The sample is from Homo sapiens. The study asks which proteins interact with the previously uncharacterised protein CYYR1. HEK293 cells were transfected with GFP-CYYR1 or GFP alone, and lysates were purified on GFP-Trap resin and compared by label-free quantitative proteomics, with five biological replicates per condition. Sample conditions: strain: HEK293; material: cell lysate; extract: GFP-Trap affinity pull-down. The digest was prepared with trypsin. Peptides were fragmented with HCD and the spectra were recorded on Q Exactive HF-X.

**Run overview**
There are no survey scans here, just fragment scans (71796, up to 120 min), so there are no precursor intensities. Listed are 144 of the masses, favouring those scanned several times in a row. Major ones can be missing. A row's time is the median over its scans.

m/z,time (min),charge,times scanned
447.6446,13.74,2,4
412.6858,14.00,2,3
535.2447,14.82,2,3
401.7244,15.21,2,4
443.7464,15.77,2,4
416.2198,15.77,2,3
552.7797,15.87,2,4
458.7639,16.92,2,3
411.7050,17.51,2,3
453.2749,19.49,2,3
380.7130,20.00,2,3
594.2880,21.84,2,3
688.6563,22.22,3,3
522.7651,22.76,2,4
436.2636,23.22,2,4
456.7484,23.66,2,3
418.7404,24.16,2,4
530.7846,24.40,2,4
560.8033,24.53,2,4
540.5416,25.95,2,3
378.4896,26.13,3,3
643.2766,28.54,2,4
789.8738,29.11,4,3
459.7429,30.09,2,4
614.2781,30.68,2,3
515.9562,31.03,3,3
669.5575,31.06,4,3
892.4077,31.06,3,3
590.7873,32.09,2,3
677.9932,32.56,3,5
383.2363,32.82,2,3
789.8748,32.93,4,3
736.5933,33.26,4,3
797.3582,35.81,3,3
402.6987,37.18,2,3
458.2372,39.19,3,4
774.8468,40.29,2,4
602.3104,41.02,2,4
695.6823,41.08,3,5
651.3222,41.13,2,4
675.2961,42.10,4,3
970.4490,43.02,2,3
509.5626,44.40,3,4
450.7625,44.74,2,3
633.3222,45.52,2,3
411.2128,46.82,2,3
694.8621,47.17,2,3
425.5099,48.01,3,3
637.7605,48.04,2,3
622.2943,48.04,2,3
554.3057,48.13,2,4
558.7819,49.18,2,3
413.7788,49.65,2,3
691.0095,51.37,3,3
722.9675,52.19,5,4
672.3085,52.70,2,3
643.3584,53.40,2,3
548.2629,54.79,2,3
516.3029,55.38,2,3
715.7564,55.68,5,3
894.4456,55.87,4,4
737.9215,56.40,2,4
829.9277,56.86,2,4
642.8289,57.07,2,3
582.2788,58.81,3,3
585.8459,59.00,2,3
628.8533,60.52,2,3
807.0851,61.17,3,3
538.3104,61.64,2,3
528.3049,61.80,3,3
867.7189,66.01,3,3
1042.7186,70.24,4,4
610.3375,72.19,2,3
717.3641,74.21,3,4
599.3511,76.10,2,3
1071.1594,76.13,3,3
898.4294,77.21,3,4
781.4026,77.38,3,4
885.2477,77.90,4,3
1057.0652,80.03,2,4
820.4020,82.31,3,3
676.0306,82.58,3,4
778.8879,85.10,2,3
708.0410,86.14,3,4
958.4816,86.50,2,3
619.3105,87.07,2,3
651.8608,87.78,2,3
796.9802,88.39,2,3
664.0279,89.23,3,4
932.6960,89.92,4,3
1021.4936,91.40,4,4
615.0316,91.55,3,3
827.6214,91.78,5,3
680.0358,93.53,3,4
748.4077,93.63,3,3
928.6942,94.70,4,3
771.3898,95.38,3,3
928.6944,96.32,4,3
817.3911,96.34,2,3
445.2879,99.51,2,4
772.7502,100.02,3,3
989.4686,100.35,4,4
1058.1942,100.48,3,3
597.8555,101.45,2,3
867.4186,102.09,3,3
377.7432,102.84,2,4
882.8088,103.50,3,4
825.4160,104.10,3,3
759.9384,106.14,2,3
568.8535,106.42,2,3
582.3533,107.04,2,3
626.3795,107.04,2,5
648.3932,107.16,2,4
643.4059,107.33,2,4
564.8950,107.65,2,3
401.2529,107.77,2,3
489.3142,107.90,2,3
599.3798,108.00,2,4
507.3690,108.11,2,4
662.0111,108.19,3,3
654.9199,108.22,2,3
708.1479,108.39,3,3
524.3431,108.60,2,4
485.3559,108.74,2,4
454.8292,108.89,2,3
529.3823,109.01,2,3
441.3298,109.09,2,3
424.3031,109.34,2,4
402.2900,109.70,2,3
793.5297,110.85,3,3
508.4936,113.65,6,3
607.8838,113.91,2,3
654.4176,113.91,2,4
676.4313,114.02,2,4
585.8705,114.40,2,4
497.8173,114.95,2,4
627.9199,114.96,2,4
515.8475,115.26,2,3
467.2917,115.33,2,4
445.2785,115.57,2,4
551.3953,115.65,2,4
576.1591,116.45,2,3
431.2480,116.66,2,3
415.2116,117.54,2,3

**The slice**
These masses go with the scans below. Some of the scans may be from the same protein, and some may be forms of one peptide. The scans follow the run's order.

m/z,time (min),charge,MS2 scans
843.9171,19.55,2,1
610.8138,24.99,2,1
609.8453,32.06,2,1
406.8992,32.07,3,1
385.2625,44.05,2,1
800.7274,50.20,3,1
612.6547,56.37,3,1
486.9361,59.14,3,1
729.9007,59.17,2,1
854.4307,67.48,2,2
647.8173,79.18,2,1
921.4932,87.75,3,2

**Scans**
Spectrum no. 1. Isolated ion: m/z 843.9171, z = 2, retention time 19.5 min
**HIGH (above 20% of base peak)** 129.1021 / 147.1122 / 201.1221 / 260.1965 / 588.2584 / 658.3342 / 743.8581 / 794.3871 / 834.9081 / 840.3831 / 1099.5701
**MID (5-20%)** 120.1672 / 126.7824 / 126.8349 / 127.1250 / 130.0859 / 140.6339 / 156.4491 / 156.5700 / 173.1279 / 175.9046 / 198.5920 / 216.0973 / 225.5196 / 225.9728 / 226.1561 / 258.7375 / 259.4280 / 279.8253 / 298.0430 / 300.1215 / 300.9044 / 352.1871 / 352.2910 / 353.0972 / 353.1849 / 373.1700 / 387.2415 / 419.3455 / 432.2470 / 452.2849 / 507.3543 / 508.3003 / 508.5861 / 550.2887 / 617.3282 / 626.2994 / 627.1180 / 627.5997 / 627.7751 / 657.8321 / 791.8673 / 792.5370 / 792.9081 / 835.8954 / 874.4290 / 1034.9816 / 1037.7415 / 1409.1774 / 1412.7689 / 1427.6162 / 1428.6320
Annotation: 147.1122 is y1 +K, 260.1965 is y2 +L, 432.2470 is y4 +GD, 617.3282 is y6 +GQ, 874.4290 is y8 +EQ, 1099.5701 is y10 +PK, 550.2887 is y10^2, 657.8321 is y12^2 +SQ, 743.8581 is y14^2 +GD, 794.3871 is y15^2 +T, 201.1221 is b2 +VT, 373.1700 is b4 +GD, 588.2584 is b6 +SQ, 1427.6162 is b14, 129.1021 is y1-18, 130.0859 is y1-17, 173.1279 is a2, 834.9081 is parent-18^2, 216.0973 is int(SQ), 226.1561 is int(PK), 1428.6320 is b14+i
Peptide call: VTGDSQPKEQGQGDLK (0.99)
From: Signal recognition particle subunit SRP72 (SRP72, O76094)

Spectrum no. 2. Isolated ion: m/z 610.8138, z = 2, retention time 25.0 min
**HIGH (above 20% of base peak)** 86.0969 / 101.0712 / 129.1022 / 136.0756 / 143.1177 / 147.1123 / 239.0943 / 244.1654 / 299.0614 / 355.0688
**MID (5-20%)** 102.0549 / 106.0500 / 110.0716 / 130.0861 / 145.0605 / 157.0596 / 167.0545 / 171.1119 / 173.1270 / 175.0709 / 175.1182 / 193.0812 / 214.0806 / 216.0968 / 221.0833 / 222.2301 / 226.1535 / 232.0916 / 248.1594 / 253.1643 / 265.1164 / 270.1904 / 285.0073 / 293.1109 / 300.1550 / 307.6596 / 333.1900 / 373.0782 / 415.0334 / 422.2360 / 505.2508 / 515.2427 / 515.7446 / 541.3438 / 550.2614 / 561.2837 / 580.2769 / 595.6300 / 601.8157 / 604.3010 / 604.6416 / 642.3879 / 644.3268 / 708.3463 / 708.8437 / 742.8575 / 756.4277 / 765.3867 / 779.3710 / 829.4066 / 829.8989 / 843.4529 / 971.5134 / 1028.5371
Annotation: 106.0500 is y1 +S, 193.0812 is y2 +S, 270.1904 is b2 +LR, 541.3438 is b5 +TGL, 642.3879 is b6 +T, 756.4277 is b7 +N, 843.4529 is b8 +S, 422.2360 is b8^2, 971.5134 is b9 +Q, 1028.5371 is b10 +G, 175.0709 is y2-18, 232.0916 is y3-18, 253.1643 is b2-17, 601.8157 is parent-18^2, 86.0969 is imm L/I, 101.0712 is imm Q
Peptide call: LRTGLTNSQGSS (0.99)
From: Inner nuclear membrane protein Man1 (LEMD3, Q9Y2U8)

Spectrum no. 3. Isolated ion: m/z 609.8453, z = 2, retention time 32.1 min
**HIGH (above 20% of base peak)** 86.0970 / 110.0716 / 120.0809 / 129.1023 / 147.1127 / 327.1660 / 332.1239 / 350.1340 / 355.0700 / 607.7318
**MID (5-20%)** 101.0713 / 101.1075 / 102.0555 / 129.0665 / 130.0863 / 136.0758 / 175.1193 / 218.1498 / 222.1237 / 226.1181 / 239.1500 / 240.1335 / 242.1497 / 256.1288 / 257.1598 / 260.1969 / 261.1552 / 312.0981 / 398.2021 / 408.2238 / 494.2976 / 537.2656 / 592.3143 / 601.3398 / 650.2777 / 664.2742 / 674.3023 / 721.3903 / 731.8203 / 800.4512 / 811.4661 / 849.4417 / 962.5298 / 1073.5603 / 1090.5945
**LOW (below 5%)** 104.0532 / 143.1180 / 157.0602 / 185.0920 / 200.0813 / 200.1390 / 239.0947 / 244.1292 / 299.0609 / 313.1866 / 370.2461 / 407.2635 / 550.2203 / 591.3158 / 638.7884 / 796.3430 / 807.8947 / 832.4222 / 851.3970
Annotation: 147.1127 is y1 +K, 261.1552 is y2 +N, 408.2238 is y3 +F, 537.2656 is y4 +E, 721.3903 is y6 +AI, 849.4417 is y7 +Q, 962.5298 is y8 +L, 1090.5945 is y9 +Q, 257.1598 is b2 +KQ, 370.2461 is b3 +L, 811.4661 is b7, 129.1023 is y1-18, 130.0863 is y1-17, 244.1292 is y2-17, 832.4222 is y7-17, 1073.5603 is y9-17, 239.1500 is b2-18, 240.1335 is b2-17, 101.1075 is a1, 313.1866 is int(LQA), 86.0970 is imm L/I, 101.0713 is imm Q, 102.0555 is imm E, 120.0809 is imm F
Peptide call: KQLQAIEFNK (0.99)
From: Signal recognition particle subunit SRP72 (SRP72, O76094)

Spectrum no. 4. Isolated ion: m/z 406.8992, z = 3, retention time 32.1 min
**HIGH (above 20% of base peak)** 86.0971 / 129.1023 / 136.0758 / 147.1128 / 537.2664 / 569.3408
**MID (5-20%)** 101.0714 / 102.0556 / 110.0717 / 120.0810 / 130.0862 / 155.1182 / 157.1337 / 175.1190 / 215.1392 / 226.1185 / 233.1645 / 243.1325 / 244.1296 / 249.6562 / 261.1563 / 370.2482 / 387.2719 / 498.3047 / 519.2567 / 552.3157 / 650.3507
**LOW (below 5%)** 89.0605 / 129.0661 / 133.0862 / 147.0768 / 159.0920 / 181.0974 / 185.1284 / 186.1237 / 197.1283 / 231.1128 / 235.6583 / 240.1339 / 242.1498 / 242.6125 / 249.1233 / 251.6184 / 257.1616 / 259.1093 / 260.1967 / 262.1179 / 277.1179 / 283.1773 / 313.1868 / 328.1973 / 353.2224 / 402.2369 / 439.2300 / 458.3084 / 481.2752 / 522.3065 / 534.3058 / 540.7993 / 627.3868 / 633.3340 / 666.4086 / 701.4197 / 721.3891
Same neutral mass as scan 3, in a different charge state and at about the same time. The peaks in common include scan 3's b2, b3, y1, y2, y4 and y6.
Annotation: 147.1128 is y1 +K, 261.1563 is y2 +N, 537.2664 is y4 +EF, 650.3507 is y5 +I, 721.3891 is y6 +A, 257.1616 is b2 +KQ, 370.2482 is b3 +L, 498.3047 is b4 +Q, 249.6562 is b4^2, 569.3408 is b5 +A, 129.1023 is y1-18, 130.0862 is y1-17, 244.1296 is y2-17, 519.2567 is y4-18, 240.1339 is b2-17, 120.0810 is b2-18^2, 353.2224 is b3-17, 481.2752 is b4-17, 552.3157 is b5-17, 157.1337 is int(AI-28), 185.1284 is int(AI), 215.1392 is int(IE-28), 242.1498 is int(QL), 243.1325 is int(IE), 249.1233 is int(EF-28), 259.1093 is int(EF-18), 262.1179 is int(FN), 277.1179 is int(EF), 313.1868 is int(LQA), 86.0971 is imm L/I, 101.0714 is imm Q, 102.0556 is imm E
Peptide call: KQLQAIEFNK (0.99)
From: Signal recognition particle subunit SRP72 (SRP72, O76094)

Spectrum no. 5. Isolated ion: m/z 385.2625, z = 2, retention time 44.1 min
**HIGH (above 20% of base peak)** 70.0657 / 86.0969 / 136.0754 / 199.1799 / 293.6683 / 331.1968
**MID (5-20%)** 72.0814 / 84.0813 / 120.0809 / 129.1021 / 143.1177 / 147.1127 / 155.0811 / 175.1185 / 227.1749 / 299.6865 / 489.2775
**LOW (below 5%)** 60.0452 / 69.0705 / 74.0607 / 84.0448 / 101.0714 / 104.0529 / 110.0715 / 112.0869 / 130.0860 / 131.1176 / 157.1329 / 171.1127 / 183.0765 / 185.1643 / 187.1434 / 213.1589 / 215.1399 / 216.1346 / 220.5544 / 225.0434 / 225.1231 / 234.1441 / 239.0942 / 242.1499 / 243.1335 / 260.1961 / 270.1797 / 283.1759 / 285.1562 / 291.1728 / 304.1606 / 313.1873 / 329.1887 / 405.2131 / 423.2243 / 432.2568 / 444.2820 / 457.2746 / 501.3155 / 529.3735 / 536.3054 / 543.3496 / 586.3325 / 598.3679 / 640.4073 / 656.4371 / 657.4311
Annotation: 147.1127 is y1 +K, 234.1441 is y2 +S, 331.1968 is y3 +P, 444.2820 is y4 +I, 543.3496 is y5 +V, 656.4371 is y6 +L, 227.1749 is b2 +IL, 129.1021 is y1-18, 130.0860 is y1-17, 216.1346 is y2-18, 313.1873 is y3-18, 199.1799 is a2, 185.1643 is int(LV-28), 213.1589 is int(LV), 60.0452 is imm S, 70.0657 is imm P, 72.0814 is imm V, 84.0813 is imm K-17, 86.0969 is imm L/I
Peptide call: ILVIPSK (0.99)
From: Inner nuclear membrane protein Man1 (LEMD3, Q9Y2U8)

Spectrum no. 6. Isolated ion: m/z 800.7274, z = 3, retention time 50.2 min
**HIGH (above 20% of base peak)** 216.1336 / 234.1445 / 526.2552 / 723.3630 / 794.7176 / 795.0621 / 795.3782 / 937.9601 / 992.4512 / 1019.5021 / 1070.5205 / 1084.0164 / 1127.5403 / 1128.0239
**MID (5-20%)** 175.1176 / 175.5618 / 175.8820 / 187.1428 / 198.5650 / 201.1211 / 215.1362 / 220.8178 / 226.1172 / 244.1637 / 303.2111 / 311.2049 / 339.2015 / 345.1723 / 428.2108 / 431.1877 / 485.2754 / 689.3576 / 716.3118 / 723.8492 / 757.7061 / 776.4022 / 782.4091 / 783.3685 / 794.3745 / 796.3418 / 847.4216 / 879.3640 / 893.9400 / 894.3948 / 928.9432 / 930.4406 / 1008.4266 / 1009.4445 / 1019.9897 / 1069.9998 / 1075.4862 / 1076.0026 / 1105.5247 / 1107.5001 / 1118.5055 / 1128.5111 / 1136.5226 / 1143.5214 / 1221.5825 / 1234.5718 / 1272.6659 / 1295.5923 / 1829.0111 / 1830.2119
Annotation: 234.1445 is y2 +SK, 526.2552 is y4 +YE, 757.7061 is y18^3, 716.3118 is b6, 992.4512 is b8 +YL, 1234.5718 is b10 +LE, 937.9601 is b15^2, 1019.5021 is b16^2 +Y, 1084.0164 is b17^2 +E, 1127.5403 is b18^2 +S, 216.1336 is y2-18, 345.1723 is y3-18, 431.1877 is b7-18^2, 928.9432 is b15-18^2, 1075.4862 is b17-17^2, 794.7176 is parent-18^3, 795.0621 is parent-17^3
Peptide call: EREEATYLLEQQRLDYESK (0.90)
From: Kinesin-like protein KIF1A (KIF1A, Q12756)

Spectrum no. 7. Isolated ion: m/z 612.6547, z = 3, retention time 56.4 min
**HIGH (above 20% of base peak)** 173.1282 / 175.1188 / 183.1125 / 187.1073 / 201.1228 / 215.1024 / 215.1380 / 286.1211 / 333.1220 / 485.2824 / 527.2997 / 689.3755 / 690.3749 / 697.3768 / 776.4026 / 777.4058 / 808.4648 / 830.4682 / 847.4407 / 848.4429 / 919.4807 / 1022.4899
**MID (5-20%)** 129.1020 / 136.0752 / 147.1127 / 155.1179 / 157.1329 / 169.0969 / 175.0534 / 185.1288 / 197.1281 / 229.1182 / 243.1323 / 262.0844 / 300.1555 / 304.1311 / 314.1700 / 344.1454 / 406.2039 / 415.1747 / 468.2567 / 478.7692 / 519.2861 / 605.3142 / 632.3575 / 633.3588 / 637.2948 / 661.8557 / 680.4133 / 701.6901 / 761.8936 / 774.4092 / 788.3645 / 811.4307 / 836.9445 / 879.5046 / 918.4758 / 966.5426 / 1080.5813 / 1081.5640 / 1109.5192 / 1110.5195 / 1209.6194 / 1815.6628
Annotation: 147.1127 is y1 +K, 680.4133 is y5, 808.4648 is y7 +GA, 879.5046 is y8 +A, 966.5426 is y9 +S, 1080.5813 is y10 +N, 1209.6194 is y11 +E, 605.3142 is y11^2, 661.8557 is y12^2 +L, 697.3768 is y13^2 +A, 761.8936 is y14^2 +E, 811.4307 is y15^2 +V, 215.1024 is b2 +VD, 314.1700 is b3 +V, 129.1020 is y1-18, 187.1073 is a2, 918.4758 is parent^2, 136.0752 is imm Y
Peptide call: VDVEALENSAGATYIRK (0.99)
From: Signal recognition particle subunit SRP72 (SRP72, O76094)

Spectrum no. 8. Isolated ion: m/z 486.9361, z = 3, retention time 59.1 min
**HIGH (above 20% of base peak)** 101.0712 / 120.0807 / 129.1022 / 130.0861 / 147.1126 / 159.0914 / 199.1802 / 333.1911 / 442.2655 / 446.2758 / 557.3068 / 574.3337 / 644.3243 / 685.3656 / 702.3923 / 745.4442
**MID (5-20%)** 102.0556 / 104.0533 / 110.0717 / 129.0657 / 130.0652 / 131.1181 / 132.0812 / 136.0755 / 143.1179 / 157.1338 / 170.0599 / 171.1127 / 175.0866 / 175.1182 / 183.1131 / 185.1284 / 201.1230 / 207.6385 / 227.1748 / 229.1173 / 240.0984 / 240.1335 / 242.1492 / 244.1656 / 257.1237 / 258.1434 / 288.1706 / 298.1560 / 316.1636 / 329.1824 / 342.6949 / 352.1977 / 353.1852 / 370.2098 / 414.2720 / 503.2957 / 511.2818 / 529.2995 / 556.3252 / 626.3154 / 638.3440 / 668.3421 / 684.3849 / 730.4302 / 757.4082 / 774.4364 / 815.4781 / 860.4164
Annotation: 147.1126 is y1 +K, 333.1911 is y2 +W, 446.2758 is y3 +L, 574.3337 is y4 +Q, 702.3923 is y5 +Q, 815.4781 is y6 +L, 258.1434 is b2 +KE, 329.1824 is b3 +A, 442.2655 is b4 +I, 529.2995 is b5 +S, 644.3243 is b6 +D, 757.4082 is b7 +L, 129.1022 is y1-18, 130.0861 is y1-17, 316.1636 is y2-17, 556.3252 is y4-18, 557.3068 is y4-17, 685.3656 is y5-17, 240.1335 is b2-18, 511.2818 is b5-18, 626.3154 is b6-18, 414.2720 is a4, 157.1338 is int(AI-28), 183.1131 is int(IS-18), 185.1284 is int(AI), 201.1230 is int(IS), 229.1173 is int(DL), 242.1492 is int(LQ), 257.1237 is int(QQ), 370.2098 is int(LQQ), 101.0712 is imm Q, 102.0556 is imm E, 159.0914 is imm W
Peptide call: KEAISDLQQLWK (0.99)
From: Signal recognition particle subunit SRP72 (SRP72, O76094)

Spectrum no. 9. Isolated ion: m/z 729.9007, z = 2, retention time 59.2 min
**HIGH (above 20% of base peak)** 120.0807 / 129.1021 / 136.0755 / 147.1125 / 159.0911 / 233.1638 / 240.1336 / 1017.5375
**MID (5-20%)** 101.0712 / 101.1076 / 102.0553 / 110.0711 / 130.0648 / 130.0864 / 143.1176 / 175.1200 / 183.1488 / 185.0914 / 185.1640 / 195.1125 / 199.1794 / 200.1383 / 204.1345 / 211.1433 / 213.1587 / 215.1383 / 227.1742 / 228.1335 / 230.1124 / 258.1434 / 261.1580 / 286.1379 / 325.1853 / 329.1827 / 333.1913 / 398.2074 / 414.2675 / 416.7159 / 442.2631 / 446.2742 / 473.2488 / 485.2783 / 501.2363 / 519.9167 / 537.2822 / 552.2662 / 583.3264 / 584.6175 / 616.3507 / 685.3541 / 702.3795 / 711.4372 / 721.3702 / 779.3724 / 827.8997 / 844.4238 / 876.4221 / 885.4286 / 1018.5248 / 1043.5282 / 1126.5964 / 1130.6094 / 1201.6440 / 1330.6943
The same neutral mass as scan 8, at another charge and at about the same time. Recurring here: that scan's b2, b3, b4, y1, y2, y3 and y5.
Annotation: 147.1125 is y1 +K, 333.1913 is y2 +W, 446.2742 is y3 +L, 702.3795 is y5 +QQ, 1017.5375 is y8 +SDL, 1130.6094 is y9 +I, 1201.6440 is y10 +A, 1330.6943 is y11 +E, 258.1434 is b2 +KE, 329.1827 is b3 +A, 442.2631 is b4 +I, 1126.5964 is b10, 129.1021 is y1-18, 130.0864 is y1-17, 685.3541 is y5-17, 240.1336 is b2-18, 101.1076 is a1, 414.2675 is a4, 721.3702 is parent-17^2, 101.0712 is imm Q, 102.0553 is imm E, 159.0911 is imm W
Peptide call: KEAISDLQQLWK (0.99)
From: Signal recognition particle subunit SRP72 (SRP72, O76094)

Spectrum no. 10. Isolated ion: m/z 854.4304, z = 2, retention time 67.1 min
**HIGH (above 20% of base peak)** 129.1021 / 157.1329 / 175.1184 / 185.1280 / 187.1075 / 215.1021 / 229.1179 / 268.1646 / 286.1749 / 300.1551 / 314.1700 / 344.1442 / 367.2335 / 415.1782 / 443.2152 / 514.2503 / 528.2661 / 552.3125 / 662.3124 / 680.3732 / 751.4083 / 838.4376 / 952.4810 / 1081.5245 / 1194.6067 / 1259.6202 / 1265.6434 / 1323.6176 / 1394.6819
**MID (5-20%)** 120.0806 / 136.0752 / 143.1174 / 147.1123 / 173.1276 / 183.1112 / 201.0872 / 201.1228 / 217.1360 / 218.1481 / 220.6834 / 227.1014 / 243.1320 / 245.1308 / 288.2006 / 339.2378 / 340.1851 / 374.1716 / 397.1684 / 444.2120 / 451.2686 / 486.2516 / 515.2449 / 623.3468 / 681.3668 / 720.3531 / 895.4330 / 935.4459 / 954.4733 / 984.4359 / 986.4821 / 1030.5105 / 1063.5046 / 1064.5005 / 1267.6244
Compared with scan 7, this peptide measures about 128.10 Da lighter. The peaks in common include that scan's b2 and b3. Moved by the same mass: that scan's y5 to 552.3125 (y4 here), y7 to 680.3732 (y6 here), y8 to 751.4083 (y7 here), y9 to 838.4376 (y8 here), y10 to 952.4810 (y9 here).
Annotation: 175.1184 is y1 +R, 288.2006 is y2 +I, 451.2686 is y3 +Y, 552.3125 is y4 +T, 623.3468 is y5 +A, 680.3732 is y6 +G, 751.4083 is y7 +A, 838.4376 is y8 +S, 952.4810 is y9 +N, 1081.5245 is y10 +E, 1194.6067 is y11 +L, 1265.6434 is y12 +A, 1394.6819 is y13 +E, 215.1021 is b2 +VD, 314.1700 is b3 +V, 443.2152 is b4 +E, 514.2503 is b5 +A, 1063.5046 is y10-18, 1064.5005 is y10-17, 187.1075 is a2, 286.1749 is a3, 486.2516 is a5, 157.1329 is int(AL-28), 185.1280 is int(AL), 201.0872 is int(EA), 201.1228 is int(VE-28), 229.1179 is int(VE), 243.1320 is int(LE), 300.1551 is int(VEA), 344.1442 is int(DVE), 415.1782 is int(DVEA), 136.0752 is imm Y
Peptide call: VDVEALENSAGATYIR (0.99)
From: Signal recognition particle subunit SRP72 (SRP72, O76094)

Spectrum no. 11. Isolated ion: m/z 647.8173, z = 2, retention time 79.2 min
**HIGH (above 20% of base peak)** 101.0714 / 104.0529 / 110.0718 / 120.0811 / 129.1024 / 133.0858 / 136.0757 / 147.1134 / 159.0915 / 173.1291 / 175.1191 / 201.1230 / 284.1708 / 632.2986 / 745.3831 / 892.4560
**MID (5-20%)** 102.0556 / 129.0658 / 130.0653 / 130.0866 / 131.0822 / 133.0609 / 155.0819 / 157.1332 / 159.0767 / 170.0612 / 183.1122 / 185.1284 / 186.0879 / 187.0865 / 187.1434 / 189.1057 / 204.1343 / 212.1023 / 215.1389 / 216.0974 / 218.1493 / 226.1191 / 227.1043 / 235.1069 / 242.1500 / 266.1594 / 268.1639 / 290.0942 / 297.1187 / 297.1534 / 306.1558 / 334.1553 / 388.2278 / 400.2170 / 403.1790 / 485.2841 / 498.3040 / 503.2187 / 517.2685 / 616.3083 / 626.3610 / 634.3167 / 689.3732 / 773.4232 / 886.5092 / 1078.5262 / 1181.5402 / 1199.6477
Annotation: 175.1191 is y1 +R, 388.2278 is y4 +AAA, 517.2685 is y5 +E, 632.2986 is y6 +D, 745.3831 is y7 +L, 892.4560 is y8 +F, 1078.5262 is y9 +W, 1181.5402 is y10 +C, 403.1790 is b3 +LCW, 189.1057 is a2, 102.0556 is imm E, 120.0811 is imm F, 159.0915 is imm W
Peptide call: LCWFLDEAAAR (0.99)
From: 6-phosphogluconolactonase (PGLS, O95336)

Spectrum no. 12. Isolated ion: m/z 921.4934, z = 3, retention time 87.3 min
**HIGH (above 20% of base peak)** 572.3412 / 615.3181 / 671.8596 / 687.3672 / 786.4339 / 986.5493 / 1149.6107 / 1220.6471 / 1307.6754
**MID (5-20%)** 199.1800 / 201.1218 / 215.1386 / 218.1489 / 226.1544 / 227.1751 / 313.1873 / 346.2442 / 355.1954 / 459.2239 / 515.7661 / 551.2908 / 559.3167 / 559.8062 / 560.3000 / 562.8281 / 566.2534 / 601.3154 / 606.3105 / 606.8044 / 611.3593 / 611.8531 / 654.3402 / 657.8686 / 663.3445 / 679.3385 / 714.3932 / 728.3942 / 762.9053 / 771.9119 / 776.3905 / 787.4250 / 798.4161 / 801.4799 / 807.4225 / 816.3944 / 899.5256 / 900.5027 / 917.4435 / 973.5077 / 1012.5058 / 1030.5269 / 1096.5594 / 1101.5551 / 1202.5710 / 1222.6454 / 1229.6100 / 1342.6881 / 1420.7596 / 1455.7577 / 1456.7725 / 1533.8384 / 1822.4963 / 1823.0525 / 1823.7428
Annotation: 218.1489 is y2 +AK, 346.2442 is y3 +K, 572.3412 is y5 +PE, 687.3672 is y6 +D, 786.4339 is y7 +V, 899.5256 is y8 +L, 986.5493 is y9 +S, 1149.6107 is y10 +Y, 1220.6471 is y11 +A, 1307.6754 is y12 +S, 654.3402 is y12^2, 1420.7596 is y13 +I, 1533.8384 is y14 +L, 566.2534 is b5, 679.3385 is b6 +I, 816.3944 is b7 +H, 917.4435 is b8 +T, 459.2239 is b8^2, 1030.5269 is b9 +L, 515.7661 is b9^2, 1101.5551 is b10 +A, 551.2908 is b10^2, 1229.6100 is b11 +Q, 615.3181 is b11^2, 1342.6881 is b12 +L, 671.8596 is b12^2, 728.3942 is b13^2 +I, 771.9119 is b14^2 +S, 807.4225 is b15^2 +A, 201.1218 is y2-17, 1012.5058 is b9-18, 606.3105 is b11-18^2, 606.8044 is b11-17^2, 663.3445 is b12-17^2, 762.9053 is b14-18^2, 798.4161 is b15-18^2, 199.1800 is int(LI-28), 215.1386 is int(TL), 226.1544 is int(PK), 227.1751 is int(LI), 313.1873 is int(LAQ), 355.1954 is int(PEK)
Peptide call: [-17.0265]-QNPKDIHTLAQLISAYSLVDPEKAK (0.99)
From: Signal recognition particle subunit SRP72 (SRP72, O76094)

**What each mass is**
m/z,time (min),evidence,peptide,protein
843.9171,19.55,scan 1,VTGDSQPKEQGQGDLK,SRP72
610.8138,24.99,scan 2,LRTGLTNSQGSS,LEMD3
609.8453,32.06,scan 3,KQLQAIEFNK,SRP72
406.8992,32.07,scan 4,KQLQAIEFNK,SRP72
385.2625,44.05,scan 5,ILVIPSK,LEMD3
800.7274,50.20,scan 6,EREEATYLLEQQRLDYESK,KIF1A
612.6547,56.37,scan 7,VDVEALENSAGATYIRK,SRP72
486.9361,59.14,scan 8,KEAISDLQQLWK,SRP72
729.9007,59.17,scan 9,KEAISDLQQLWK,SRP72
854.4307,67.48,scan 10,VDVEALENSAGATYIR,SRP72
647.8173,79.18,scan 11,LCWFLDEAAAR,PGLS
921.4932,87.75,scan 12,[-17.0265]-QNPKDIHTLAQLISAYSLVDPEKAK,SRP72

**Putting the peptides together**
- Scans 1, 3, 4, 7, 8, 9, 10 and 12: 6 peptides of Signal recognition particle subunit SRP72 (SRP72, O76094). These scans cover residues 301-310, 464-500, 516-532 and 537-552 of its 671 residues.
- Scans 2 and 5: 2 peptides of Inner nuclear membrane protein Man1 (LEMD3, Q9Y2U8). These scans cover residues 757-763 and 900-911 of its 911 residues.